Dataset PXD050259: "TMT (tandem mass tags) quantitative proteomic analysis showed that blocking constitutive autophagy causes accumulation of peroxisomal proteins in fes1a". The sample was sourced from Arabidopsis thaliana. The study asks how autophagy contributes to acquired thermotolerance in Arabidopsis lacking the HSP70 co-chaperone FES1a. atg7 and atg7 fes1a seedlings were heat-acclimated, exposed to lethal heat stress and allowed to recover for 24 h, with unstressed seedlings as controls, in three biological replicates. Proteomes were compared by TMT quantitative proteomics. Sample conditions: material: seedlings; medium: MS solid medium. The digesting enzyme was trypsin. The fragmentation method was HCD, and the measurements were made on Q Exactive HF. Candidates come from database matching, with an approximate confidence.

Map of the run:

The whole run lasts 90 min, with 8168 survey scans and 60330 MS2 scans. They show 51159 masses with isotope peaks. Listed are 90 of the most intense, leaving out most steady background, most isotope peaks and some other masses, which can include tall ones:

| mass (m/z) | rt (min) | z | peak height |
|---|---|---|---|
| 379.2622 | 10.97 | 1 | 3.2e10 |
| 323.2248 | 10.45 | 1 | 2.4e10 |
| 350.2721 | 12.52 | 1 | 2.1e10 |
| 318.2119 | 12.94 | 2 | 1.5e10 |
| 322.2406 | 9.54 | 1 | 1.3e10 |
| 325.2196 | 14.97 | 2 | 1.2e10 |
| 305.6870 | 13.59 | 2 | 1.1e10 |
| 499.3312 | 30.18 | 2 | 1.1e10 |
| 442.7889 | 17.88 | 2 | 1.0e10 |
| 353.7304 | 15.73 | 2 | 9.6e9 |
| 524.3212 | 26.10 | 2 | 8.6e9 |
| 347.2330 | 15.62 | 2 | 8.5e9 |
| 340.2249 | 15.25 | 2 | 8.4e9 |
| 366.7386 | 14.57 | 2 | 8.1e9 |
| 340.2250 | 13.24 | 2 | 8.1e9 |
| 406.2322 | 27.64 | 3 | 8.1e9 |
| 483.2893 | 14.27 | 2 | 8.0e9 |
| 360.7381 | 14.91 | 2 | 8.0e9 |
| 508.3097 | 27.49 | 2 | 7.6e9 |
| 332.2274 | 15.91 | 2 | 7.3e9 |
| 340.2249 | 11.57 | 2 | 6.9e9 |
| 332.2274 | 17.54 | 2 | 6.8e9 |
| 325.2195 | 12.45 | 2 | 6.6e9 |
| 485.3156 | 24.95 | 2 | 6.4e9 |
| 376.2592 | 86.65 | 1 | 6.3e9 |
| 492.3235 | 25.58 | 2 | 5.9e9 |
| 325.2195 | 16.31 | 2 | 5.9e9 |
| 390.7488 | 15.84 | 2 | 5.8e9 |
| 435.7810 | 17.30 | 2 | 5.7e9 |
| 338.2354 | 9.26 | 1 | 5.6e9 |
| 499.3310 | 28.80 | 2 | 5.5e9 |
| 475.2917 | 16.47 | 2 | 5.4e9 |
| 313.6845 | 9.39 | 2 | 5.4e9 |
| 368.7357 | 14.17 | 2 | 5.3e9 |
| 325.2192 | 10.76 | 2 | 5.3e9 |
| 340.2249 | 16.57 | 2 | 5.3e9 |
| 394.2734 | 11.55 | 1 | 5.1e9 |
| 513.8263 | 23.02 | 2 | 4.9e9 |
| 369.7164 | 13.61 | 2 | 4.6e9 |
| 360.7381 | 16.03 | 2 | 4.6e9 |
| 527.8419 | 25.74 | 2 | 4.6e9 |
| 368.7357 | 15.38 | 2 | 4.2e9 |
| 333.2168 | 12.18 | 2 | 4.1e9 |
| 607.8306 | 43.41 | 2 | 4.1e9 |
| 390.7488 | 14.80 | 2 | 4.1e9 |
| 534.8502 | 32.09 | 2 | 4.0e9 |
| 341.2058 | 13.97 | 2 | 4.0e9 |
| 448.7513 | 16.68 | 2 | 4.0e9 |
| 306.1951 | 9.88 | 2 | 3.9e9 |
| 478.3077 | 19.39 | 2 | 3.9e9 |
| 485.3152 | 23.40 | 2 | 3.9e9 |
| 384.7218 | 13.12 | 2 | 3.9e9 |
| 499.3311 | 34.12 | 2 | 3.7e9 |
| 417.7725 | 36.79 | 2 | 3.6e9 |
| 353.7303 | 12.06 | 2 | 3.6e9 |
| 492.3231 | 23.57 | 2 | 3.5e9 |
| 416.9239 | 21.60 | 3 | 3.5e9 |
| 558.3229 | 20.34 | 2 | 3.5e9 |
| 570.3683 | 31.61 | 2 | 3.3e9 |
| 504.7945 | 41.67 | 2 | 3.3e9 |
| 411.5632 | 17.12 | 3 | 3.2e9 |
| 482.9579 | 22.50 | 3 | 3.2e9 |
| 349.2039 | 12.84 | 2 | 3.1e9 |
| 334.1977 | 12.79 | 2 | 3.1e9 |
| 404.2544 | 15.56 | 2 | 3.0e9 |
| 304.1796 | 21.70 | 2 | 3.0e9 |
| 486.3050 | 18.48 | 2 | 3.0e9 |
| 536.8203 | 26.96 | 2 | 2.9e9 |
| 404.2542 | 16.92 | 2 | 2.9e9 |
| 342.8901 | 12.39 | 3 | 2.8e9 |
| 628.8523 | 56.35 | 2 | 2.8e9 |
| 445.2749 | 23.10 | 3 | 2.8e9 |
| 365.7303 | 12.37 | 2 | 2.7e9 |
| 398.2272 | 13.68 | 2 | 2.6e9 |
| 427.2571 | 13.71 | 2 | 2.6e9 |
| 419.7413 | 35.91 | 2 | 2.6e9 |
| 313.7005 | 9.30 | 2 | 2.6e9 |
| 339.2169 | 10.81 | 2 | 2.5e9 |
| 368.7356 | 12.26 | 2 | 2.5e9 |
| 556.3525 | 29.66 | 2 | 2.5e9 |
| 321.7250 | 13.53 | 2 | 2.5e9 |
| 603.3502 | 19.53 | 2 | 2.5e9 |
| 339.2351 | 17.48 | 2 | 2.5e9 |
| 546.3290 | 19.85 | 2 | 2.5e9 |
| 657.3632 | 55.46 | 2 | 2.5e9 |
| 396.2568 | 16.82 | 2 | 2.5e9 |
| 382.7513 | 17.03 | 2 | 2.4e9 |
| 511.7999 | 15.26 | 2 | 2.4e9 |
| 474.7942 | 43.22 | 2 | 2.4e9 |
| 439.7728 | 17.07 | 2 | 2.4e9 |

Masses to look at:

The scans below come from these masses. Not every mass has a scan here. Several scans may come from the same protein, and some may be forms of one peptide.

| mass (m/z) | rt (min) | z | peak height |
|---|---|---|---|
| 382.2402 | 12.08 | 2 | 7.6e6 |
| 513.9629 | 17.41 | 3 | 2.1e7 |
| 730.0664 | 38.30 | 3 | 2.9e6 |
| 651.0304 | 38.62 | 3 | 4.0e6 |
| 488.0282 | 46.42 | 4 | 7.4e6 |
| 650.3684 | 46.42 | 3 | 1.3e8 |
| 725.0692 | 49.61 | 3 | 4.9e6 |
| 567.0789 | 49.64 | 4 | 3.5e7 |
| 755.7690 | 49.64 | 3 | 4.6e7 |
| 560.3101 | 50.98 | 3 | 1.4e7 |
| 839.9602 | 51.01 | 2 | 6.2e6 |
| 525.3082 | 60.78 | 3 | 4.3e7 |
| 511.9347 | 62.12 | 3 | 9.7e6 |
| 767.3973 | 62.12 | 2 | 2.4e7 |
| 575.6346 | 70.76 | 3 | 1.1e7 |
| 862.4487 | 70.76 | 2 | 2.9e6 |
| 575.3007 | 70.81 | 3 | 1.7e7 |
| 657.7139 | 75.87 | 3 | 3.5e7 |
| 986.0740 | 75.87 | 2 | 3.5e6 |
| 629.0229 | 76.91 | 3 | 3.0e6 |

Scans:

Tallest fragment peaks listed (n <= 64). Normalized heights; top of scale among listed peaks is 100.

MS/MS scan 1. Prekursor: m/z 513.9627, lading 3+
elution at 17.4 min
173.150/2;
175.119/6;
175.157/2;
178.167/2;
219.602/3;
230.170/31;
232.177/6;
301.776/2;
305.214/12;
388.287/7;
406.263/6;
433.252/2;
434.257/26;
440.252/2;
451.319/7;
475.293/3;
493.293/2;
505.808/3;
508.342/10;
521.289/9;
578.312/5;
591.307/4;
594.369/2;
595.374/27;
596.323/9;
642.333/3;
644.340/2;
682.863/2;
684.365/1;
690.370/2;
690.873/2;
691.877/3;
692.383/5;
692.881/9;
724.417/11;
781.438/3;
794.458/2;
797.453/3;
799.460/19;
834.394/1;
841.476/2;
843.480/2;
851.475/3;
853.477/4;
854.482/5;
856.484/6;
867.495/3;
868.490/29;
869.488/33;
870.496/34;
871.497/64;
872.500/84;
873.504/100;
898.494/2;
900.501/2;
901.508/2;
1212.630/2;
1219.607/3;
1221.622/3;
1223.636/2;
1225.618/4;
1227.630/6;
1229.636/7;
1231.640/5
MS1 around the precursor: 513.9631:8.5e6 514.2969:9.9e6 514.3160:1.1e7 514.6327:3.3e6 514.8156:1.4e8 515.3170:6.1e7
Sequence: [+304.2071]-GNDENVK[+304.2071]R
Conf.: probable, 90%
Protein: 14-3-3-like protein GF14 epsilon (GRF10, P48347)
Annotated peaks:
173.150/2 ?;
175.119/6 y1;
175.157/2 ?;
178.167/2 ?;
219.602/3 ?;
230.170/31 ?;
232.177/6 ?;
301.776/2 ?;
305.214/12 tag ion;
388.287/7 ?;
406.263/6 ?;
433.252/2 ?;
434.257/26 ?;
440.252/2 ?;
451.319/7 ?;
475.293/3 y5++;
493.293/2 ?;
505.808/3 ?;
508.342/10 ?;
521.289/9 ?;
578.312/5 ?;
591.307/4 b3;
594.369/2 ?;
595.374/27 ?;
596.323/9 ?;
642.333/3 ?;
644.340/2 ?;
682.863/2 ?;
684.365/1 ?;
690.370/2 ?;
690.873/2 ?;
691.877/3 ?;
692.383/5 ?;
692.881/9 ?;
724.417/11 ?;
781.438/3 ?;
794.458/2 ?;
797.453/3 ?;
799.460/19 ?;
834.394/1 b5;
841.476/2 ?;
843.480/2 ?;
851.475/3 ?;
853.477/4 ?;
854.482/5 ?;
856.484/6 ?;
867.495/3 ?;
868.490/29 ?;
869.488/33 ?;
870.496/34 ?;
871.497/64 ?;
872.500/84 ?;
873.504/100 ?;
898.494/2 ?;
900.501/2 ?;
901.508/2 ?;
1212.630/2 ?;
1219.607/3 ?;
1221.622/3 ?;
1223.636/2 ?;
1225.618/4 ?;
1227.630/6 ?;
1229.636/7 ?;
1231.640/5 ?

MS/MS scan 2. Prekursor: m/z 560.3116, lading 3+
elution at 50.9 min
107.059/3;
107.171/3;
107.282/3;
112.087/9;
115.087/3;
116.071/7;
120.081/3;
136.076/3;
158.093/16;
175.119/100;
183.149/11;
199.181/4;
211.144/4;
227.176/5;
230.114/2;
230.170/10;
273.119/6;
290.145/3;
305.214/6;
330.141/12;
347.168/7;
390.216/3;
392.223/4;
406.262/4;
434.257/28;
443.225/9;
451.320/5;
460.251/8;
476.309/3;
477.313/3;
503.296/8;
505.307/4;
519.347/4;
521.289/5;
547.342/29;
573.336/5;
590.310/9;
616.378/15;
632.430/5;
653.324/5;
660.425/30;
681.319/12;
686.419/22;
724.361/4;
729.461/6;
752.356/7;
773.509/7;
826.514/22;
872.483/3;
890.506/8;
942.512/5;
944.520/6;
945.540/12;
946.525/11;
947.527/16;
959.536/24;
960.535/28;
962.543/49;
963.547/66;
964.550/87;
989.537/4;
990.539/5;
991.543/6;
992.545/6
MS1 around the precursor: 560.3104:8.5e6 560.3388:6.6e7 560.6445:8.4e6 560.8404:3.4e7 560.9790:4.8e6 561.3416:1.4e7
Sequence: [+304.2071]-ESC[+57.0215]ATPILTQVR
Conf.: confident, 99%
Protein: Acclimation of photosynthesis to environment (APE1, A0A219HZL6)
Annotated peaks:
107.059/3 ?;
107.171/3 ?;
107.282/3 ?;
112.087/9 imm. R-NH3;
115.087/3 ?;
116.071/7 ?;
120.081/3 ?;
136.076/3 ?;
158.093/16 y1-NH3;
175.119/100 y1;
183.149/11 ?;
199.181/4 ?;
211.144/4 ?;
227.176/5 ?;
230.114/2 ?;
230.170/10 ?;
273.119/6 ?;
290.145/3 ?;
305.214/6 tag ion;
330.141/12 ?;
347.168/7 ?;
390.216/3 ?;
392.223/4 ?;
406.262/4 a1;
434.257/28 b1;
443.225/9 ?;
451.320/5 ?;
460.251/8 ?;
476.309/3 ?;
477.313/3 ?;
503.296/8 y4;
505.307/4 ?;
519.347/4 ?;
521.289/5 b2;
547.342/29 ?;
573.336/5 ?;
590.310/9 ?;
616.378/15 y5;
632.430/5 ?;
653.324/5 a3;
660.425/30 ?;
681.319/12 b3;
686.419/22 ?;
724.361/4 a4;
729.461/6 y6;
752.356/7 b4;
773.509/7 ?;
826.514/22 y7;
872.483/3 ?;
890.506/8 ?;
942.512/5 ?;
944.520/6 ?;
945.540/12 ?;
946.525/11 ?;
947.527/16 ?;
959.536/24 ?;
960.535/28 ?;
962.543/49 ?;
963.547/66 ?;
964.550/87 ?;
989.537/4 ?;
990.539/5 ?;
991.543/6 ?;
992.545/6 ?

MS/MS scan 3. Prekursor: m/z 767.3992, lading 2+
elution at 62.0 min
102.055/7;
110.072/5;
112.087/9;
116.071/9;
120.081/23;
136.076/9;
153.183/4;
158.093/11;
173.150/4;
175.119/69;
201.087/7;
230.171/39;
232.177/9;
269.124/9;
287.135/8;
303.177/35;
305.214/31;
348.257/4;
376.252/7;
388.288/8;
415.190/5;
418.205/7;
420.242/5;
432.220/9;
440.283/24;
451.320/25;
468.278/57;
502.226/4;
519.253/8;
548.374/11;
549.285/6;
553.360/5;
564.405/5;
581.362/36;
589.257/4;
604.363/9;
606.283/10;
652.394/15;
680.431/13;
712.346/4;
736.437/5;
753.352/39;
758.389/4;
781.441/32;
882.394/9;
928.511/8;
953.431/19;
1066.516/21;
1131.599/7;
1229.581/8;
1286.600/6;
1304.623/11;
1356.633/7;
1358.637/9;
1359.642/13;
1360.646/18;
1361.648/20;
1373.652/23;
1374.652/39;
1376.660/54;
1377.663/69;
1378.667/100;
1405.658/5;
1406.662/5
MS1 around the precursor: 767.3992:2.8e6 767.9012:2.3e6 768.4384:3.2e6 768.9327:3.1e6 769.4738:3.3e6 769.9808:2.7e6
Sequence: [+304.2071]-YLAEFSSGAER
Conf.: confident, 99%
Protein: 14-3-3-like protein GF14 epsilon (GRF10, P48347)
Annotated peaks:
102.055/7 imm. E;
110.072/5 ?;
112.087/9 imm. R-NH3;
116.071/9 ?;
120.081/23 imm. F;
136.076/9 imm. Y;
153.183/4 ?;
158.093/11 y1-NH3;
173.150/4 ?;
175.119/69 y1;
201.087/7 ?;
230.171/39 ?;
232.177/9 ?;
269.124/9 ?;
287.135/8 y2-NH3;
303.177/35 ?;
305.214/31 tag ion;
348.257/4 ?;
376.252/7 ?;
388.288/8 ?;
415.190/5 y4-NH3;
418.205/7 ?;
420.242/5 ?;
432.220/9 y4;
440.283/24 a1;
451.320/25 ?;
468.278/57 b1;
502.226/4 y5-NH3;
519.253/8 y5;
548.374/11 ?;
549.285/6 ?;
553.360/5 ?;
564.405/5 ?;
581.362/36 b2;
589.257/4 y6-NH3;
604.363/9 ?;
606.283/10 y6;
652.394/15 b3;
680.431/13 ?;
712.346/4 ?;
736.437/5 ?;
753.352/39 y7;
758.389/4 precursor-H2O++;
781.441/32 b4;
882.394/9 y8;
928.511/8 b5;
953.431/19 y9;
1066.516/21 y10;
1131.599/7 ?;
1229.581/8 ?;
1286.600/6 ?;
1304.623/11 ?;
1356.633/7 ?;
1358.637/9 ?;
1359.642/13 ?;
1360.646/18 ?;
1361.648/20 ?;
1373.652/23 ?;
1374.652/39 ?;
1376.660/54 ?;
1377.663/69 ?;
1378.667/100 ?;
1405.658/5 ?;
1406.662/5 ?

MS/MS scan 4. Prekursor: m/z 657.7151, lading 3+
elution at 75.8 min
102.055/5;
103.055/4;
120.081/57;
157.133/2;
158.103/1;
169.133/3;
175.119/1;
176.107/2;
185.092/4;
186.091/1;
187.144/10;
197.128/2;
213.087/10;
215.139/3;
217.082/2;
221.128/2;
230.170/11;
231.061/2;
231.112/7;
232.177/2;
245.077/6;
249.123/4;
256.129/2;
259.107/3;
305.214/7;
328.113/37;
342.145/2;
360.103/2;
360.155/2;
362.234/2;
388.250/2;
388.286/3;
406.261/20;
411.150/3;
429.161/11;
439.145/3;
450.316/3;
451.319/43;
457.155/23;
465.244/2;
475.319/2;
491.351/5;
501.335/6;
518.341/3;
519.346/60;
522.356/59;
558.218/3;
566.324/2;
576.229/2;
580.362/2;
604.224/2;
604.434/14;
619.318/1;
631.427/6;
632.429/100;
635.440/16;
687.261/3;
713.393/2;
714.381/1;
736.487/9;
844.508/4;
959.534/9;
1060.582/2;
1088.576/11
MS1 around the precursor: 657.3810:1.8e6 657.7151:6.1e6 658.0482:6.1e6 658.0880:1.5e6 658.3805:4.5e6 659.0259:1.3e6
Sequence: [+304.2071]-TLIPDDEFTLAK[+304.2071]
Conf.: confident, 99%
Protein: Acclimation of photosynthesis to environment (APE1, A0A219HZL6)
Annotated peaks:
102.055/5 imm. E;
103.055/4 ?;
120.081/57 imm. F;
157.133/2 ?;
158.103/1 ?;
169.133/3 ?;
175.119/1 ?;
176.107/2 ?;
185.092/4 int. PD-CO;
186.091/1 ?;
187.144/10 int. TL-CO;
197.128/2 int. TL-H2O;
213.087/10 int. PD;
215.139/3 int. TL;
217.082/2 int. DE-CO;
221.128/2 int. FT-CO;
230.170/11 ?;
231.061/2 int. DD;
231.112/7 int. FT-H2O;
232.177/2 ?;
245.077/6 int. DE;
249.123/4 int. FT;
256.129/2 ?;
259.107/3 ?;
305.214/7 tag ion;
328.113/37 int. PDD;
342.145/2 ?;
360.103/2 int. DDE;
360.155/2 ?;
362.234/2 ?;
388.250/2 ?;
388.286/3 ?;
406.261/20 b1;
411.150/3 ?;
429.161/11 ?;
439.145/3 ?;
450.316/3 ?;
451.319/43 y1;
457.155/23 int. PDDE;
465.244/2 ?;
475.319/2 ?;
491.351/5 a2;
501.335/6 b2-H2O;
518.341/3 ?;
519.346/60 b2;
522.356/59 y2;
558.218/3 ?;
566.324/2 ?;
576.229/2 ?;
580.362/2 ?;
604.224/2 int. PDDEF;
604.434/14 a3;
619.318/1 ?;
631.427/6 ?;
632.429/100 b3;
635.440/16 y3;
687.261/3 ?;
713.393/2 ?;
714.381/1 ?;
736.487/9 y4;
844.508/4 b5;
959.534/9 b6;
1060.582/2 a7;
1088.576/11 b7

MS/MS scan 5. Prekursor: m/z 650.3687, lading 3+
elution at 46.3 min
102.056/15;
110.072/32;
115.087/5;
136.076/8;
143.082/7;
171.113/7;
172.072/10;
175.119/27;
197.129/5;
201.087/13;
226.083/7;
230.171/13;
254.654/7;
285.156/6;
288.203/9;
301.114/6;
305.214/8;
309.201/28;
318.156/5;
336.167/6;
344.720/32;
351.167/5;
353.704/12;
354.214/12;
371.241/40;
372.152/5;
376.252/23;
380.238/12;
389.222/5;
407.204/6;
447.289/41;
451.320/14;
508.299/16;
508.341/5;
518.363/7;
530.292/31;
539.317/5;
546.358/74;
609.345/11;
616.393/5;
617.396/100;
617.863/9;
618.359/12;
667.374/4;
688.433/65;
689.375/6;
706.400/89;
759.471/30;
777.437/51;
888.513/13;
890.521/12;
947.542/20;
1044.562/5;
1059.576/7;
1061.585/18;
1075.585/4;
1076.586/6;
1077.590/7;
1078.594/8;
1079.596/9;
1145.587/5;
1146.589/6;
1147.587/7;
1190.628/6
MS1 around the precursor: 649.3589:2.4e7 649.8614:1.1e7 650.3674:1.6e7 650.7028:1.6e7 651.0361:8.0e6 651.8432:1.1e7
Sequence: [+304.2071]-AAVAAAENGLAPTHPVR
Conf.: confident, 99%
Protein: 14-3-3-like protein GF14 epsilon (GRF10, P48347)
Annotated peaks:
102.056/15 imm. E;
110.072/32 imm. H;
115.087/5 int. AA-CO;
136.076/8 ?;
143.082/7 int. AA;
171.113/7 int. AV;
172.072/10 int. NG;
175.119/27 y1;
197.129/5 int. PV;
201.087/13 int. AE;
226.083/7 ?;
230.171/13 ?;
254.654/7 y4++;
285.156/6 int. NGL;
288.203/9 ?;
301.114/6 int. ENG;
305.214/8 tag ion;
309.201/28 ?;
318.156/5 int. PTH-H2O;
336.167/6 int. PTH;
344.720/32 ?;
351.167/5 ?;
353.704/12 y6++;
354.214/12 y3-NH3;
371.241/40 y3;
372.152/5 int. AENG;
376.252/23 b1;
380.238/12 ?;
389.222/5 y7++;
407.204/6 int. APTH;
447.289/41 b2;
451.320/14 ?;
508.299/16 y4;
508.341/5 ?;
518.363/7 a3;
530.292/31 ?;
539.317/5 ?;
546.358/74 b3;
609.345/11 y5;
616.393/5 ?;
617.396/100 b4;
617.863/9 ?;
618.359/12 ?;
667.374/4 ?;
688.433/65 b5;
689.375/6 y6-NH3;
706.400/89 y6;
759.471/30 b6;
777.437/51 y7;
888.513/13 b7;
890.521/12 y8;
947.542/20 y9;
1044.562/5 y10-NH3;
1059.576/7 b9;
1061.585/18 y10;
1075.585/4 ?;
1076.586/6 ?;
1077.590/7 ?;
1078.594/8 ?;
1079.596/9 ?;
1145.587/5 ?;
1146.589/6 ?;
1147.587/7 ?;
1190.628/6 y11

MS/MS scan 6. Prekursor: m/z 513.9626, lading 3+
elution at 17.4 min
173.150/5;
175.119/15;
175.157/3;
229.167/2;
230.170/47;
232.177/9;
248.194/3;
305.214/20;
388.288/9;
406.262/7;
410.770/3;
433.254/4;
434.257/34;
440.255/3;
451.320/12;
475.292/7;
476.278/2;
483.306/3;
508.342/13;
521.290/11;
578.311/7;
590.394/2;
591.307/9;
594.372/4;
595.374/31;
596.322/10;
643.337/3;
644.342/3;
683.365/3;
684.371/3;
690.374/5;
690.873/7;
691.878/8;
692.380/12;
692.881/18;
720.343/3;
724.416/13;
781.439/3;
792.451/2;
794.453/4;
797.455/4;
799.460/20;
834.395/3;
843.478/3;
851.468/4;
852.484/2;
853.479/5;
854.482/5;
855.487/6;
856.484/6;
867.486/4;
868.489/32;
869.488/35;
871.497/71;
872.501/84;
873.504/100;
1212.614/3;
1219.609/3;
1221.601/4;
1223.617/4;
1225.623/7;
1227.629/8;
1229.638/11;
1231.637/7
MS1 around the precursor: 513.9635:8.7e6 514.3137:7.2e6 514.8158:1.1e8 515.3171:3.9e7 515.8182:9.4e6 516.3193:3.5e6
Same precursor as scan 1 and at about the same time. Shared peaks include scan 1's b3, b5, y1 and y5++.
Sequence: [+304.2071]-GNDENVK[+304.2071]R
Conf.: probable, 90%
Protein: 14-3-3-like protein GF14 epsilon (GRF10, P48347)
Annotated peaks:
173.150/5 ?;
175.119/15 y1;
175.157/3 ?;
229.167/2 ?;
230.170/47 ?;
232.177/9 ?;
248.194/3 ?;
305.214/20 tag ion;
388.288/9 ?;
406.262/7 ?;
410.770/3 y4++;
433.254/4 ?;
434.257/34 ?;
440.255/3 ?;
451.320/12 ?;
475.292/7 y5++;
476.278/2 b2;
483.306/3 ?;
508.342/13 ?;
521.290/11 ?;
578.311/7 ?;
590.394/2 y2-NH3;
591.307/9 b3;
594.372/4 ?;
595.374/31 ?;
596.322/10 ?;
643.337/3 ?;
644.342/3 ?;
683.365/3 ?;
684.371/3 ?;
690.374/5 ?;
690.873/7 ?;
691.878/8 ?;
692.380/12 ?;
692.881/18 ?;
720.343/3 b4;
724.416/13 ?;
781.439/3 ?;
792.451/2 ?;
794.453/4 ?;
797.455/4 ?;
799.460/20 ?;
834.395/3 b5;
843.478/3 ?;
851.468/4 ?;
852.484/2 ?;
853.479/5 ?;
854.482/5 ?;
855.487/6 ?;
856.484/6 ?;
867.486/4 ?;
868.489/32 ?;
869.488/35 ?;
871.497/71 ?;
872.501/84 ?;
873.504/100 ?;
1212.614/3 ?;
1219.609/3 ?;
1221.601/4 ?;
1223.617/4 ?;
1225.623/7 ?;
1227.629/8 ?;
1229.638/11 ?;
1231.637/7 ?

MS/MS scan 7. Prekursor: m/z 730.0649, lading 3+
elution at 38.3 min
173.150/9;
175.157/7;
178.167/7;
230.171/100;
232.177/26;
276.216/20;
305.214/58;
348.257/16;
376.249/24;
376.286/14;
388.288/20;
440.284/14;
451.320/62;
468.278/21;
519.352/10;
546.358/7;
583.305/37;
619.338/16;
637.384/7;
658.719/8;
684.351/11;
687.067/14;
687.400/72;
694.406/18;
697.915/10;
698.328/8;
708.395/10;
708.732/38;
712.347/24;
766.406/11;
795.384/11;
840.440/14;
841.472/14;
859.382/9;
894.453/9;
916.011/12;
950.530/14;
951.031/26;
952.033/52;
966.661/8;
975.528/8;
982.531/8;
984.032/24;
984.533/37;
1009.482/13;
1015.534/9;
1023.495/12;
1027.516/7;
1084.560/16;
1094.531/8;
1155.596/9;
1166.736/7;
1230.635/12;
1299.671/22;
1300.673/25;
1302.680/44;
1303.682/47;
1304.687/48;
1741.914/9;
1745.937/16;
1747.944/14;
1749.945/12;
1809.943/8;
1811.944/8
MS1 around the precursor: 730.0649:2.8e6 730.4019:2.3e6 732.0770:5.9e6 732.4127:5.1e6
Sequence: [+304.2071]-YDEM[+15.9949]VEAM[+15.9949]K[+304.2071]K[+304.2071]
Conf.: probable, 90%
Protein: 14-3-3-like protein GF14 epsilon (GRF10, P48347) (or a close relative)
Annotated peaks:
173.150/9 ?;
175.157/7 ?;
178.167/7 ?;
230.171/100 ?;
232.177/26 ?;
276.216/20 ?;
305.214/58 tag ion;
348.257/16 ?;
376.249/24 ?;
376.286/14 ?;
388.288/20 ?;
440.284/14 a1;
451.320/62 y1;
468.278/21 b1;
519.352/10 ?;
546.358/7 ?;
583.305/37 b2;
619.338/16 ?;
637.384/7 ?;
658.719/8 ?;
684.351/11 a3;
687.067/14 ?;
687.400/72 ?;
694.406/18 ?;
697.915/10 ?;
698.328/8 ?;
708.395/10 ?;
708.732/38 precursor-CH4SO+++;
712.347/24 b3;
766.406/11 ?;
795.384/11 b4-CH4SO;
840.440/14 ?;
841.472/14 ?;
859.382/9 b4;
894.453/9 b5-CH4SO;
916.011/12 ?;
950.530/14 ?;
951.031/26 ?;
952.033/52 ?;
966.661/8 y3-CH4SO;
975.528/8 ?;
982.531/8 ?;
984.032/24 ?;
984.533/37 ?;
1009.482/13 ?;
1015.534/9 ?;
1023.495/12 b6-CH4SO;
1027.516/7 ?;
1084.560/16 ?;
1094.531/8 b7-CH4SO;
1155.596/9 ?;
1166.736/7 y5-CH4SO;
1230.635/12 ?;
1299.671/22 ?;
1300.673/25 ?;
1302.680/44 ?;
1303.682/47 ?;
1304.687/48 ?;
1741.914/9 ?;
1745.937/16 ?;
1747.944/14 ?;
1749.945/12 ?;
1809.943/8 ?;
1811.944/8 ?

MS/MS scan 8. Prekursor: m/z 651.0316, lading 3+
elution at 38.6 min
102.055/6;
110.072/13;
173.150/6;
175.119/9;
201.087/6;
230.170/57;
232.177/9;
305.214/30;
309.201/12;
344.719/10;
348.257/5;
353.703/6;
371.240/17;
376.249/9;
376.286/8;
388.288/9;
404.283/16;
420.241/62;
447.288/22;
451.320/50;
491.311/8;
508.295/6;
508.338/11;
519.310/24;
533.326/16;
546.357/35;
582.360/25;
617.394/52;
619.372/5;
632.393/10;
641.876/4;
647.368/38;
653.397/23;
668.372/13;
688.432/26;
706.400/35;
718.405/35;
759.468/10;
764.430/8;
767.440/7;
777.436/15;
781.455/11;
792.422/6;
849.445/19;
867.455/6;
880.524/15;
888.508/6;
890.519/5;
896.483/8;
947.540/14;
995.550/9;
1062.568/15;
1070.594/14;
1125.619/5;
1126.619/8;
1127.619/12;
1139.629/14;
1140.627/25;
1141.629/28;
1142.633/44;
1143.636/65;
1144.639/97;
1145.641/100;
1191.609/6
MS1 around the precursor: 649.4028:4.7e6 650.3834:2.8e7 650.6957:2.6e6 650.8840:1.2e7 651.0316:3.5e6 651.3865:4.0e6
Sequence: [+304.2071]-AAVAAAEN[+0.9840]GLAPTHPVR via the M+1 peak
Conf.: probable, 90%
Protein: 14-3-3-like protein GF14 epsilon (GRF10, P48347)
Annotated peaks:
102.055/6 imm. E;
110.072/13 imm. H;
173.150/6 ?;
175.119/9 y1;
201.087/6 ?;
230.170/57 ?;
232.177/9 ?;
305.214/30 tag ion;
309.201/12 ?;
344.719/10 ?;
348.257/5 a1;
353.703/6 y6++;
371.240/17 y3;
376.249/9 b1;
376.286/8 ?;
388.288/9 ?;
404.283/16 ?;
420.241/62 ?;
447.288/22 b2;
451.320/50 ?;
491.311/8 ?;
508.295/6 y4;
508.338/11 ?;
519.310/24 ?;
533.326/16 ?;
546.357/35 b3;
582.360/25 ?;
617.394/52 b4;
619.372/5 ?;
632.393/10 ?;
641.876/4 ?;
647.368/38 ?;
653.397/23 ?;
668.372/13 ?;
688.432/26 b5;
706.400/35 y6;
718.405/35 ?;
759.468/10 b6;
764.430/8 ?;
767.440/7 ?;
777.436/15 y7;
781.455/11 ?;
792.422/6 ?;
849.445/19 ?;
867.455/6 ?;
880.524/15 ?;
888.508/6 b7;
890.519/5 y8;
896.483/8 ?;
947.540/14 y9;
995.550/9 ?;
1062.568/15 y10;
1070.594/14 ?;
1125.619/5 ?;
1126.619/8 ?;
1127.619/12 ?;
1139.629/14 ?;
1140.627/25 ?;
1141.629/28 ?;
1142.633/44 ?;
1143.636/65 ?;
1144.639/97 ?;
1145.641/100 ?;
1191.609/6 y11

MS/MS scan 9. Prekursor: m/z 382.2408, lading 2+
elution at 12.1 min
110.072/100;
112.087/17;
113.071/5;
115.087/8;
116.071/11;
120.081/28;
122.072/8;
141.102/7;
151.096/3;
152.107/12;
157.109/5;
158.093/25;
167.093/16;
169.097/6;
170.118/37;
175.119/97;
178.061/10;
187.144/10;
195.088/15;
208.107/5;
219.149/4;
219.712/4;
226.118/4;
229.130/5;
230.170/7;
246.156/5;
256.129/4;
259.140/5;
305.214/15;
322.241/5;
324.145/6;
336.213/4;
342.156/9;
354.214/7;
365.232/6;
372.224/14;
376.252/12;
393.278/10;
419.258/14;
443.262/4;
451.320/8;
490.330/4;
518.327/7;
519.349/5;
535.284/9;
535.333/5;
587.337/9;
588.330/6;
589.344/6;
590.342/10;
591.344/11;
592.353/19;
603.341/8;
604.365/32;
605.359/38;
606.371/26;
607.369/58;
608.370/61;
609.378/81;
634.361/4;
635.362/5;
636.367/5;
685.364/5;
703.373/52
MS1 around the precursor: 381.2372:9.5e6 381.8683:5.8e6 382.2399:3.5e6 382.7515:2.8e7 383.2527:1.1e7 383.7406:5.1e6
Sequence: unidentified

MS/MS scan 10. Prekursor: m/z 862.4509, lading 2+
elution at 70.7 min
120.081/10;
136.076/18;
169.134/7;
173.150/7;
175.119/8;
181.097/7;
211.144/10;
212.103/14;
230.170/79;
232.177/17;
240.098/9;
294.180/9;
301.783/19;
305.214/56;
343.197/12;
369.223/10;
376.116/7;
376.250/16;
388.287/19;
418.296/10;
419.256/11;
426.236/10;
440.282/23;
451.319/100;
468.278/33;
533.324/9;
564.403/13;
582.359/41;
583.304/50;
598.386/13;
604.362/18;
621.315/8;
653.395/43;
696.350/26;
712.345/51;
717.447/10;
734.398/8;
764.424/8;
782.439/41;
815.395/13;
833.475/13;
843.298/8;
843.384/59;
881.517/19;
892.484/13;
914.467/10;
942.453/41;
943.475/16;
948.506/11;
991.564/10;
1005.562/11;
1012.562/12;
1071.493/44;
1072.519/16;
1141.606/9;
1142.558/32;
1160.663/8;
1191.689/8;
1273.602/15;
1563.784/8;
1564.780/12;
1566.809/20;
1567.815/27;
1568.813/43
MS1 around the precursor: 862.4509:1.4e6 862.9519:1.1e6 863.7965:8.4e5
Compared with scan 7, this peptide measures about 464.29 Da lighter. Recurring here: scan 7's b1, b2, b3 and y1.
Sequence: [+304.2071]-YDEMVEAMK[+304.2071]
Conf.: confident, 99%
Protein: 14-3-3-like protein GF14 epsilon (GRF10, P48347) (or a close relative)
Annotated peaks:
120.081/10 ?;
136.076/18 imm. Y;
169.134/7 ?;
173.150/7 ?;
175.119/8 ?;
181.097/7 ?;
211.144/10 ?;
212.103/14 ?;
230.170/79 ?;
232.177/17 ?;
240.098/9 ?;
294.180/9 ?;
301.783/19 ?;
305.214/56 tag ion;
343.197/12 ?;
369.223/10 ?;
376.116/7 int. DEM;
376.250/16 ?;
388.287/19 ?;
418.296/10 ?;
419.256/11 ?;
426.236/10 ?;
440.282/23 a1;
451.319/100 y1;
468.278/33 b1;
533.324/9 ?;
564.403/13 ?;
582.359/41 y2;
583.304/50 b2;
598.386/13 ?;
604.362/18 ?;
621.315/8 ?;
653.395/43 y3;
696.350/26 ?;
712.345/51 b3;
717.447/10 ?;
734.398/8 ?;
764.424/8 y4-H2O;
782.439/41 y4;
815.395/13 a4;
833.475/13 ?;
843.298/8 ?;
843.384/59 b4;
881.517/19 y5;
892.484/13 ?;
914.467/10 ?;
942.453/41 b5;
943.475/16 ?;
948.506/11 ?;
991.564/10 ?;
1005.562/11 ?;
1012.562/12 ?;
1071.493/44 b6;
1072.519/16 ?;
1141.606/9 ?;
1142.558/32 ?;
1160.663/8 ?;
1191.689/8 ?;
1273.602/15 ?;
1563.784/8 ?;
1564.780/12 ?;
1566.809/20 ?;
1567.815/27 ?;
1568.813/43 ?

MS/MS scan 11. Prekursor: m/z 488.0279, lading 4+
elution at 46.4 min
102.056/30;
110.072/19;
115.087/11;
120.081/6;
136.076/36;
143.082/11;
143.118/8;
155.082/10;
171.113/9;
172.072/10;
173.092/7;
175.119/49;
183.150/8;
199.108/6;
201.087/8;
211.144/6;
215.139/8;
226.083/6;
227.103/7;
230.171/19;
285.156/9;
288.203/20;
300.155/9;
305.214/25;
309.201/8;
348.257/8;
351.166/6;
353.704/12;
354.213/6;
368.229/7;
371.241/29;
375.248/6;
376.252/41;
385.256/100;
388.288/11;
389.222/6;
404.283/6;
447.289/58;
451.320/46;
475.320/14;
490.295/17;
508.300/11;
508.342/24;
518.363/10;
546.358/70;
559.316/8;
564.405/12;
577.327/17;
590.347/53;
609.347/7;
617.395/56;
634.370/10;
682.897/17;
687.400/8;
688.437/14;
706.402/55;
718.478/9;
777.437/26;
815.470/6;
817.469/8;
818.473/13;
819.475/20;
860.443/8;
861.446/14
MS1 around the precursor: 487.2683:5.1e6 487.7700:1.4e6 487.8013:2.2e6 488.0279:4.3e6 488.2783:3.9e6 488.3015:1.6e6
Same neutral mass as scan 5, in a different charge state and at about the same time. Recurring here: scan 5's y1, y3, y4, y5, y6, y6++, y7 and y7++.
Sequence: [+304.2071]-AAVAAAENGLAPTHPVR
Conf.: confident, 99%
Protein: 14-3-3-like protein GF14 epsilon (GRF10, P48347)
Annotated peaks:
102.056/30 imm. E;
110.072/19 imm. H;
115.087/11 ?;
120.081/6 ?;
136.076/36 ?;
143.082/11 ?;
143.118/8 ?;
155.082/10 ?;
171.113/9 ?;
172.072/10 ?;
173.092/7 ?;
175.119/49 y1;
183.150/8 ?;
199.108/6 ?;
201.087/8 ?;
211.144/6 ?;
215.139/8 ?;
226.083/6 ?;
227.103/7 ?;
230.171/19 ?;
285.156/9 int. NGL;
288.203/20 ?;
300.155/9 ?;
305.214/25 tag ion;
309.201/8 ?;
348.257/8 a1;
351.166/6 ?;
353.704/12 y6++;
354.213/6 y3-NH3;
368.229/7 ?;
371.241/29 y3;
375.248/6 ?;
376.252/41 b1;
385.256/100 ?;
388.288/11 ?;
389.222/6 y7++;
404.283/6 ?;
447.289/58 b2;
451.320/46 ?;
475.320/14 ?;
490.295/17 ?;
508.300/11 y4;
508.342/24 ?;
518.363/10 a3;
546.358/70 b3;
559.316/8 ?;
564.405/12 ?;
577.327/17 ?;
590.347/53 ?;
609.347/7 y5;
617.395/56 b4;
634.370/10 ?;
682.897/17 ?;
687.400/8 ?;
688.437/14 b5;
706.402/55 y6;
718.478/9 ?;
777.437/26 y7;
815.470/6 ?;
817.469/8 ?;
818.473/13 ?;
819.475/20 ?;
860.443/8 ?;
861.446/14 ?

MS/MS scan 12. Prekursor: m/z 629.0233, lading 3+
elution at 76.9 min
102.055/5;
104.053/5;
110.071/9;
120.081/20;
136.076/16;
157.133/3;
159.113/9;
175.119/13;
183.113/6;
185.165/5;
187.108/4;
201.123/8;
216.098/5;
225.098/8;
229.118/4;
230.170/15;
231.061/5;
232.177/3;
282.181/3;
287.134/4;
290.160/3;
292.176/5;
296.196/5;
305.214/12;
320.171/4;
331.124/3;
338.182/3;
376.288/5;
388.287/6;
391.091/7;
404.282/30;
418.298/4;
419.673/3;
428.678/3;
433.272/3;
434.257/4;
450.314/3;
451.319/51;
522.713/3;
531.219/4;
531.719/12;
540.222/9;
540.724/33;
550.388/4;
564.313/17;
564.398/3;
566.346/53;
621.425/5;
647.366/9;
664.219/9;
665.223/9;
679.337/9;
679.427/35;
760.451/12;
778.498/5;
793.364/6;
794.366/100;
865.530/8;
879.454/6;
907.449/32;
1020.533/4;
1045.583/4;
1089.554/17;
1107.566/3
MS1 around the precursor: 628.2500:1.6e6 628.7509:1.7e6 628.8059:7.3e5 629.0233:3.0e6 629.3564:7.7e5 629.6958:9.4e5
Sequence: [+304.2071]-VC[+57.0215]N[+0.9840]DILSVIDK[+304.2071]
Conf.: confident, 99%
Protein: 14-3-3-like protein GF14 epsilon (GRF10, P48347)
Annotated peaks:
102.055/5 ?;
104.053/5 ?;
110.071/9 ?;
120.081/20 ?;
136.076/16 ?;
157.133/3 ?;
159.113/9 int. SV-CO;
175.119/13 ?;
183.113/6 int. LS-H2O;
185.165/5 ?;
187.108/4 int. SV;
201.123/8 int. LS;
216.098/5 ?;
225.098/8 ?;
229.118/4 int. DI;
230.170/15 ?;
231.061/5 int. N[+0.9840]D;
232.177/3 ?;
282.181/3 ?;
287.134/4 ?;
290.160/3 ?;
292.176/5 ?;
296.196/5 ?;
305.214/12 tag ion;
320.171/4 ?;
331.124/3 ?;
338.182/3 ?;
376.288/5 a1;
388.287/6 ?;
391.091/7 int. C[+57.0215]N[+0.9840]D;
404.282/30 b1;
418.298/4 ?;
419.673/3 ?;
428.678/3 ?;
433.272/3 y5++;
434.257/4 ?;
450.314/3 ?;
451.319/51 y1;
522.713/3 ?;
531.219/4 ?;
531.719/12 ?;
540.222/9 ?;
540.724/33 ?;
550.388/4 ?;
564.313/17 b2;
564.398/3 ?;
566.346/53 y2;
621.425/5 ?;
647.366/9 ?;
664.219/9 ?;
665.223/9 ?;
679.337/9 b3;
679.427/35 y3;
760.451/12 ?;
778.498/5 y4;
793.364/6 ?;
794.366/100 b4;
865.530/8 y5;
879.454/6 a5;
907.449/32 b5;
1020.533/4 b6;
1045.583/4 ?;
1089.554/17 b7-H2O;
1107.566/3 b7

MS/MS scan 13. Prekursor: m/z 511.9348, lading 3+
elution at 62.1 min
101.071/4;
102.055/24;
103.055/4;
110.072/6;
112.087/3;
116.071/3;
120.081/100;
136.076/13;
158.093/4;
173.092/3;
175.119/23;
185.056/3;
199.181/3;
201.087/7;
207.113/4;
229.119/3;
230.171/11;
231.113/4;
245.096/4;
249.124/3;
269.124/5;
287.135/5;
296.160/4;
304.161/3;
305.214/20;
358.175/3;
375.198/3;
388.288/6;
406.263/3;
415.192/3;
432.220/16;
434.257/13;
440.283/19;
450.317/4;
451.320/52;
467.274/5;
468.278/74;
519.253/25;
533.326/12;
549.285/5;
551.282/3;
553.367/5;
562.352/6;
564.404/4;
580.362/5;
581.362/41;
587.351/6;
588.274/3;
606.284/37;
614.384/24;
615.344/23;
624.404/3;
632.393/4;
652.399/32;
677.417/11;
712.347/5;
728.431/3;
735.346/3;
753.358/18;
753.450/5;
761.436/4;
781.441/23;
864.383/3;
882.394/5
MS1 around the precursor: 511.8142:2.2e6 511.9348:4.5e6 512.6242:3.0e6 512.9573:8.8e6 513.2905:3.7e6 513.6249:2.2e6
The same neutral mass as scan 3, at another charge and at about the same time. Recurring here: scan 3's b3, b4, y1, y4, y5, y6, y7 and y8.
Sequence: [+304.2071]-YLAEFSSGAER
Conf.: confident, 99%
Protein: 14-3-3-like protein GF14 epsilon (GRF10, P48347)
Annotated peaks:
101.071/4 ?;
102.055/24 imm. E;
103.055/4 ?;
110.072/6 ?;
112.087/3 imm. R-NH3;
116.071/3 ?;
120.081/100 imm. F;
136.076/13 imm. Y;
158.093/4 y1-NH3;
173.092/3 int. AE-CO;
175.119/23 y1;
185.056/3 ?;
199.181/3 ?;
201.087/7 int. AE;
207.113/4 ?;
229.119/3 ?;
230.171/11 ?;
231.113/4 ?;
245.096/4 ?;
249.124/3 ?;
269.124/5 ?;
287.135/5 y2-NH3;
296.160/4 ?;
304.161/3 y2;
305.214/20 tag ion;
358.175/3 y3-NH3;
375.198/3 y3;
388.288/6 ?;
406.263/3 ?;
415.192/3 y4-NH3;
432.220/16 y4;
434.257/13 ?;
440.283/19 a1;
450.317/4 ?;
451.320/52 ?;
467.274/5 ?;
468.278/74 b1;
519.253/25 y5;
533.326/12 ?;
549.285/5 ?;
551.282/3 ?;
553.367/5 a2;
562.352/6 ?;
564.404/4 ?;
580.362/5 ?;
581.362/41 b2;
587.351/6 ?;
588.274/3 y6-H2O;
606.284/37 y6;
614.384/24 ?;
615.344/23 ?;
624.404/3 a3;
632.393/4 ?;
652.399/32 b3;
677.417/11 ?;
712.347/5 ?;
728.431/3 ?;
735.346/3 y7-H2O;
753.358/18 y7;
753.450/5 a4;
761.436/4 ?;
781.441/23 b4;
864.383/3 y8-H2O;
882.394/5 y8

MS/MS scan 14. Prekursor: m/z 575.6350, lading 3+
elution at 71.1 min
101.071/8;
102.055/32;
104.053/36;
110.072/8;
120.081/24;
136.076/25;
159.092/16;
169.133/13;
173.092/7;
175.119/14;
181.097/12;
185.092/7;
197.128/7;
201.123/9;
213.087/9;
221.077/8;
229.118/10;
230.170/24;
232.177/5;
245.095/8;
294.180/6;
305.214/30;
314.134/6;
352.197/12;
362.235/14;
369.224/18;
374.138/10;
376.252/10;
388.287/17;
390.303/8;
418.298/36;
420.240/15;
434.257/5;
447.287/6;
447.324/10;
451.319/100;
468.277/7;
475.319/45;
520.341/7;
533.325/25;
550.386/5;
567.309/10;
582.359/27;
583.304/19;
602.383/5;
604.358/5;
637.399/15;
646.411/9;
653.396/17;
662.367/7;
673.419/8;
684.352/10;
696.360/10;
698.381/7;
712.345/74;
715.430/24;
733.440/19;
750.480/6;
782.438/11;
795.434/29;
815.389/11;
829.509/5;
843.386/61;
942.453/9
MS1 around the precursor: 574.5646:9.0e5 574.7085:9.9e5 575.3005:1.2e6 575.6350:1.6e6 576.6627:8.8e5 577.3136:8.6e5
Sequence: [+304.2071]-YDEMVEAMK[+304.2071] via the M+1 peak
Conf.: confident, 99%
Protein: 14-3-3-like protein GF14 epsilon (GRF10, P48347) (or a close relative)
Annotated peaks:
101.071/8 ?;
102.055/32 imm. E;
104.053/36 imm. M;
110.072/8 ?;
120.081/24 ?;
136.076/25 imm. Y;
159.092/16 ?;
169.133/13 ?;
173.092/7 ?;
175.119/14 ?;
181.097/12 ?;
185.092/7 ?;
197.128/7 ?;
201.123/9 ?;
213.087/9 ?;
221.077/8 ?;
229.118/10 ?;
230.170/24 ?;
232.177/5 ?;
245.095/8 ?;
294.180/6 ?;
305.214/30 tag ion;
314.134/6 ?;
352.197/12 ?;
362.235/14 ?;
369.224/18 ?;
374.138/10 ?;
376.252/10 ?;
388.287/17 ?;
390.303/8 ?;
418.298/36 ?;
420.240/15 ?;
434.257/5 ?;
447.287/6 ?;
447.324/10 ?;
451.319/100 y1;
468.277/7 b1;
475.319/45 ?;
520.341/7 ?;
533.325/25 ?;
550.386/5 ?;
567.309/10 ?;
582.359/27 y2;
583.304/19 b2;
602.383/5 ?;
604.358/5 ?;
637.399/15 ?;
646.411/9 ?;
653.396/17 y3;
662.367/7 ?;
673.419/8 ?;
684.352/10 a3;
696.360/10 ?;
698.381/7 ?;
712.345/74 b3;
715.430/24 ?;
733.440/19 ?;
750.480/6 ?;
782.438/11 y4;
795.434/29 ?;
815.389/11 a4;
829.509/5 ?;
843.386/61 b4;
942.453/9 b5

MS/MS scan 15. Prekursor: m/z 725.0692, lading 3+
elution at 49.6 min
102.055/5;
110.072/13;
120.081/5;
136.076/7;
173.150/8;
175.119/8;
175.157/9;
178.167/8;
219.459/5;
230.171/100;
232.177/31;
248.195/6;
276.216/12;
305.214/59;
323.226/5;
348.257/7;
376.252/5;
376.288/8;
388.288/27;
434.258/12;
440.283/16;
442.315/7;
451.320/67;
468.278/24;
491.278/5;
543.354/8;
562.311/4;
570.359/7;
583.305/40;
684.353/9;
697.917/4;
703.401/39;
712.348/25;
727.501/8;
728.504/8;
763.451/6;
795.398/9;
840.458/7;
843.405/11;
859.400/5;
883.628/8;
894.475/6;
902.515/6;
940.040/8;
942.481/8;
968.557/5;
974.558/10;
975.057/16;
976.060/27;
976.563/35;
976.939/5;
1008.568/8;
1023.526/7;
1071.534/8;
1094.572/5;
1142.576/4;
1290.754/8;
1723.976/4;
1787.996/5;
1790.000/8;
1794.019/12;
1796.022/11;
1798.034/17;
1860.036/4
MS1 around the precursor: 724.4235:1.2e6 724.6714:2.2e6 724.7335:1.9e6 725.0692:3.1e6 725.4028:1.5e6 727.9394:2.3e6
Sequence: [+304.2071]-YDEM[+15.9949]VEAMK[+304.2071]K[+304.2071] via the M+1 peak
Conf.: probable, 85%
Competing matches: [+304.2071]-YDEMVEAM[+15.9949]K[+304.2071]K[+304.2071] via the M+1 peak [unlikely, 10%]
Same sequence; the site is what is uncertain.
Protein: 14-3-3-like protein GF14 epsilon (GRF10, P48347) (or a close relative)
Annotated peaks (first sequence):
102.055/5 imm. E;
110.072/13 ?;
120.081/5 ?;
136.076/7 imm. Y;
173.150/8 ?;
175.119/8 ?;
175.157/9 ?;
178.167/8 ?;
219.459/5 ?;
230.171/100 ?;
232.177/31 ?;
248.195/6 ?;
276.216/12 ?;
305.214/59 tag ion;
323.226/5 ?;
348.257/7 ?;
376.252/5 ?;
376.288/8 ?;
388.288/27 ?;
434.258/12 ?;
440.283/16 a1;
442.315/7 y2++;
451.320/67 y1;
468.278/24 b1;
491.278/5 ?;
543.354/8 y4++;
562.311/4 ?;
570.359/7 ?;
583.305/40 b2;
684.353/9 a3;
697.917/4 ?;
703.401/39 precursor-CH4SO+++;
712.348/25 b3;
727.501/8 ?;
728.504/8 ?;
763.451/6 ?;
795.398/9 ?;
840.458/7 ?;
843.405/11 ?;
859.400/5 ?;
883.628/8 y2;
894.475/6 ?;
902.515/6 ?;
940.040/8 ?;
942.481/8 ?;
968.557/5 ?;
974.558/10 ?;
975.057/16 ?;
976.060/27 ?;
976.563/35 ?;
976.939/5 ?;
1008.568/8 ?;
1023.526/7 ?;
1071.534/8 ?;
1094.572/5 ?;
1142.576/4 ?;
1290.754/8 ?;
1723.976/4 ?;
1787.996/5 ?;
1790.000/8 ?;
1794.019/12 ?;
1796.022/11 ?;
1798.034/17 ?;
1860.036/4 ?

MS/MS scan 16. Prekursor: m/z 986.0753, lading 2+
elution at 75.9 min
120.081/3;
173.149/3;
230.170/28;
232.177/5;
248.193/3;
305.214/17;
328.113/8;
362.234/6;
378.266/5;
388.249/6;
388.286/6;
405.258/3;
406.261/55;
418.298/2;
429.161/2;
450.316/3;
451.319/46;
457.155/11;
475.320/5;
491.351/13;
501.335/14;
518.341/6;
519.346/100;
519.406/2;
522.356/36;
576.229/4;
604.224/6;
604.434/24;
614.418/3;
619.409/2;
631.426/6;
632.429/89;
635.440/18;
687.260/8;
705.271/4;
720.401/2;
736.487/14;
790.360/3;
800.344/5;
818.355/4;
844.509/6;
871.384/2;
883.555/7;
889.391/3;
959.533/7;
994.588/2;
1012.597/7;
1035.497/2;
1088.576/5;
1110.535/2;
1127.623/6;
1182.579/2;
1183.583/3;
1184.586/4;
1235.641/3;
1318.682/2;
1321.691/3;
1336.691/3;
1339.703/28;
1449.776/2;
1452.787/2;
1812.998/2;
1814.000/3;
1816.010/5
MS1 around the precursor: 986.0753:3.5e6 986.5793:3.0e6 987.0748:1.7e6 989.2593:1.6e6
Same neutral mass as scan 4, in a different charge state and at about the same time. Shared peaks include that scan's b3, b5, b6, b7, y1, y2, y3 and y4.
Sequence: [+304.2071]-TLIPDDEFTLAK[+304.2071]
Conf.: probable, 90%
Protein: Acclimation of photosynthesis to environment (APE1, A0A219HZL6)
Annotated peaks:
120.081/3 imm. F;
173.149/3 ?;
230.170/28 ?;
232.177/5 ?;
248.193/3 ?;
305.214/17 tag ion;
328.113/8 int. PDD;
362.234/6 ?;
378.266/5 a1;
388.249/6 ?;
388.286/6 ?;
405.258/3 ?;
406.261/55 b1;
418.298/2 ?;
429.161/2 ?;
450.316/3 ?;
451.319/46 y1;
457.155/11 int. PDDE;
475.320/5 ?;
491.351/13 a2;
501.335/14 b2-H2O;
518.341/6 ?;
519.346/100 b2;
519.406/2 ?;
522.356/36 y2;
576.229/4 ?;
604.224/6 int. PDDEF;
604.434/24 a3;
614.418/3 b3-H2O;
619.409/2 ?;
631.426/6 ?;
632.429/89 b3;
635.440/18 y3;
687.260/8 ?;
705.271/4 int. PDDEFT;
720.401/2 ?;
736.487/14 y4;
790.360/3 ?;
800.344/5 ?;
818.355/4 ?;
844.509/6 b5;
871.384/2 ?;
883.555/7 y5;
889.391/3 ?;
959.533/7 b6;
994.588/2 y6-H2O;
1012.597/7 y6;
1035.497/2 ?;
1088.576/5 b7;
1110.535/2 ?;
1127.623/6 y7;
1182.579/2 ?;
1183.583/3 ?;
1184.586/4 ?;
1235.641/3 b8;
1318.682/2 b9-H2O;
1321.691/3 y9-H2O;
1336.691/3 b9;
1339.703/28 y9;
1449.776/2 b10;
1452.787/2 y10;
1812.998/2 ?;
1814.000/3 ?;
1816.010/5 ?

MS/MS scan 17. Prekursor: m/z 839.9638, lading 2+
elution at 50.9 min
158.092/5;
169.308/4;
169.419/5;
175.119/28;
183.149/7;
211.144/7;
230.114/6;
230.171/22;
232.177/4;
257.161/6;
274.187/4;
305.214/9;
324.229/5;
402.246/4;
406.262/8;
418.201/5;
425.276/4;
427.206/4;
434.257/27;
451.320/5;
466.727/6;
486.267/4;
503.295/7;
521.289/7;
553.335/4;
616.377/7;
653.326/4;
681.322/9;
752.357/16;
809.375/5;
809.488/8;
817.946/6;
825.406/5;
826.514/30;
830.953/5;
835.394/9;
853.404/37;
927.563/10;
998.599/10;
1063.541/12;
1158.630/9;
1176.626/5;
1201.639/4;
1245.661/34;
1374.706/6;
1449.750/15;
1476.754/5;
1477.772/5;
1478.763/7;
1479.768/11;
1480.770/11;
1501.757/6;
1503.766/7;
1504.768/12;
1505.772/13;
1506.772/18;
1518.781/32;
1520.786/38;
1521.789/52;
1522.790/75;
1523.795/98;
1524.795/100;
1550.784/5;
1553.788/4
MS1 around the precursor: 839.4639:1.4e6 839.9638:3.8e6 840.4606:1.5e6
Same neutral mass as scan 2, at another charge and at about the same time. Shared peaks include that scan's b1, b2, b3, b4, y1, y4, y5 and y7.
Sequence: [+304.2071]-ESC[+57.0215]ATPILTQVR
Conf.: confident, 99%
Protein: Acclimation of photosynthesis to environment (APE1, A0A219HZL6)
Annotated peaks:
158.092/5 y1-NH3;
169.308/4 ?;
169.419/5 ?;
175.119/28 y1;
183.149/7 ?;
211.144/7 ?;
230.114/6 ?;
230.171/22 ?;
232.177/4 ?;
257.161/6 y2-NH3;
274.187/4 y2;
305.214/9 tag ion;
324.229/5 int. PIL;
402.246/4 y3;
406.262/8 a1;
418.201/5 ?;
425.276/4 int. TPIL;
427.206/4 ?;
434.257/27 b1;
451.320/5 ?;
466.727/6 ?;
486.267/4 y4-NH3;
503.295/7 y4;
521.289/7 b2;
553.335/4 int. PILTQ;
616.377/7 y5;
653.326/4 a3;
681.322/9 b3;
752.357/16 b4;
809.375/5 ?;
809.488/8 y7-NH3;
817.946/6 ?;
825.406/5 a5;
826.514/30 y7;
830.953/5 precursor-H2O++;
835.394/9 b5-H2O;
853.404/37 b5;
927.563/10 y8;
998.599/10 y9;
1063.541/12 b7;
1158.630/9 y10;
1176.626/5 b8;
1201.639/4 ?;
1245.661/34 y11;
1374.706/6 ?;
1449.750/15 ?;
1476.754/5 ?;
1477.772/5 ?;
1478.763/7 ?;
1479.768/11 ?;
1480.770/11 ?;
1501.757/6 ?;
1503.766/7 ?;
1504.768/12 ?;
1505.772/13 ?;
1506.772/18 ?;
1518.781/32 ?;
1520.786/38 ?;
1521.789/52 ?;
1522.790/75 ?;
1523.795/98 ?;
1524.795/100 ?;
1550.784/5 ?;
1553.788/4 ?

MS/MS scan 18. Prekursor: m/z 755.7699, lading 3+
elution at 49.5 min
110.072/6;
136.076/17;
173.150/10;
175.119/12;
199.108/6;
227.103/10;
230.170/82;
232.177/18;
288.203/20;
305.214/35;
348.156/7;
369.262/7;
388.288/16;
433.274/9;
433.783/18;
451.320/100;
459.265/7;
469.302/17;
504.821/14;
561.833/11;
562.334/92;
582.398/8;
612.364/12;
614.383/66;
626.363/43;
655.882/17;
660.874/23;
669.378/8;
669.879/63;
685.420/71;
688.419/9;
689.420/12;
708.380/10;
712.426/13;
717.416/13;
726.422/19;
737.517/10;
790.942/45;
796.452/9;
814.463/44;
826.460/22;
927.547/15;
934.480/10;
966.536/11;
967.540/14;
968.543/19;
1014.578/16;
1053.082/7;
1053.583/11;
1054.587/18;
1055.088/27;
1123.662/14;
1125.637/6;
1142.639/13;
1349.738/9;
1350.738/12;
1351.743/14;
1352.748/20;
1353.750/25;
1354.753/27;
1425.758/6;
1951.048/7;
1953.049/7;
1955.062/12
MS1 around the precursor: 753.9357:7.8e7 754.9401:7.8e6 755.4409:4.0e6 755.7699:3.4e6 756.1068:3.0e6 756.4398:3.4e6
Sequence: [+304.2071]-K[+304.2071]EAADQSLEAYK[+304.2071]
Conf.: confident, 99%
Protein: 14-3-3-like protein GF14 epsilon (GRF10, P48347)
Annotated peaks:
110.072/6 ?;
136.076/17 imm. Y;
173.150/10 ?;
175.119/12 ?;
199.108/6 ?;
227.103/10 ?;
230.170/82 ?;
232.177/18 ?;
288.203/20 ?;
305.214/35 tag ion;
348.156/7 ?;
369.262/7 b1++;
388.288/16 ?;
433.274/9 ?;
433.783/18 b2++;
451.320/100 y1;
459.265/7 ?;
469.302/17 b3++;
504.821/14 b4++;
561.833/11 ?;
562.334/92 b5++;
582.398/8 ?;
612.364/12 ?;
614.383/66 y2;
626.363/43 b6++;
655.882/17 ?;
660.874/23 b7-H2O++;
669.378/8 ?;
669.879/63 b7++;
685.420/71 y3;
688.419/9 ?;
689.420/12 ?;
708.380/10 ?;
712.426/13 ?;
717.416/13 b8-H2O++;
726.422/19 b8++;
737.517/10 b1;
790.942/45 b9++;
796.452/9 y4-H2O;
814.463/44 y4;
826.460/22 b10++;
927.547/15 y5;
934.480/10 ?;
966.536/11 ?;
967.540/14 ?;
968.543/19 ?;
1014.578/16 y6;
1053.082/7 ?;
1053.583/11 ?;
1054.587/18 ?;
1055.088/27 ?;
1123.662/14 b5;
1125.637/6 ?;
1142.639/13 y7;
1349.738/9 ?;
1350.738/12 ?;
1351.743/14 ?;
1352.748/20 ?;
1353.750/25 ?;
1354.753/27 ?;
1425.758/6 ?;
1951.048/7 ?;
1953.049/7 ?;
1955.062/12 ?

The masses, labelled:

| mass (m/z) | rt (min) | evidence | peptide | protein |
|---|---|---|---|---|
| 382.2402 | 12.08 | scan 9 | unknown | - |
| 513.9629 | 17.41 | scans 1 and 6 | [+304.2071]-GNDENVK[+304.2071]R | GRF10 |
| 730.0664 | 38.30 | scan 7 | [+304.2071]-YDEM[+15.9949]VEAM[+15.9949]K[+304.2071]K[+304.2071] | GRF10 (or a close relative) |
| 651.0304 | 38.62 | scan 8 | [+304.2071]-AAVAAAEN[+0.9840]GLAPTHPVR via the M+1 peak | GRF10 |
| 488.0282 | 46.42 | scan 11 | [+304.2071]-AAVAAAENGLAPTHPVR | GRF10 |
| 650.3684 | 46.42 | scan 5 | [+304.2071]-AAVAAAENGLAPTHPVR | GRF10 |
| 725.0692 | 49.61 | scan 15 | [+304.2071]-YDEM[+15.9949]VEAMK[+304.2071]K[+304.2071] via the M+1 peak (site uncertain) | GRF10 (or a close relative) |
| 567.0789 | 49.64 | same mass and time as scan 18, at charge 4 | [+304.2071]-K[+304.2071]EAADQSLEAYK[+304.2071] | GRF10 |
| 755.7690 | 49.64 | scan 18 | [+304.2071]-K[+304.2071]EAADQSLEAYK[+304.2071] | GRF10 |
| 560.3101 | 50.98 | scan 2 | [+304.2071]-ESC[+57.0215]ATPILTQVR | APE1 |
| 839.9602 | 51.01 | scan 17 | [+304.2071]-ESC[+57.0215]ATPILTQVR | APE1 |
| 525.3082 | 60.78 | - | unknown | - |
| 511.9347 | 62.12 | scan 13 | [+304.2071]-YLAEFSSGAER | GRF10 |
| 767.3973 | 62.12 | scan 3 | [+304.2071]-YLAEFSSGAER | GRF10 |
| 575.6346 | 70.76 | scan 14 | [+304.2071]-YDEMVEAMK[+304.2071] via the M+1 peak | GRF10 (or a close relative) |
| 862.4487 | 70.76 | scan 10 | [+304.2071]-YDEMVEAMK[+304.2071] | GRF10 (or a close relative) |
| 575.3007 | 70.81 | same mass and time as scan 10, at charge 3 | [+304.2071]-YDEMVEAMK[+304.2071] | GRF10 (or a close relative) |
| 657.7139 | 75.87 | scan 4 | [+304.2071]-TLIPDDEFTLAK[+304.2071] | APE1 |
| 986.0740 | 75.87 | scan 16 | [+304.2071]-TLIPDDEFTLAK[+304.2071] | APE1 |
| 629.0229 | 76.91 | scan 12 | [+304.2071]-VC[+57.0215]N[+0.9840]DILSVIDK[+304.2071] | GRF10 |

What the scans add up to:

- Scans 1, 3, 5, 6, 7, 8, 10, 11, 12, 13, 14, 15 and 18: 7 peptides of 14-3-3-like protein GF14 epsilon (GRF10, P48347). These scans cover residues 21-30, 75-82, 97-107 and 132-171 of its 254 residues. 2 of the peptides could also come from a close relative.
- Scans 2, 4, 16 and 17: 2 peptides of Acclimation of photosynthesis to environment (APE1, A0A219HZL6). These scans cover residues 82-93 and 163-174 of its 431 residues.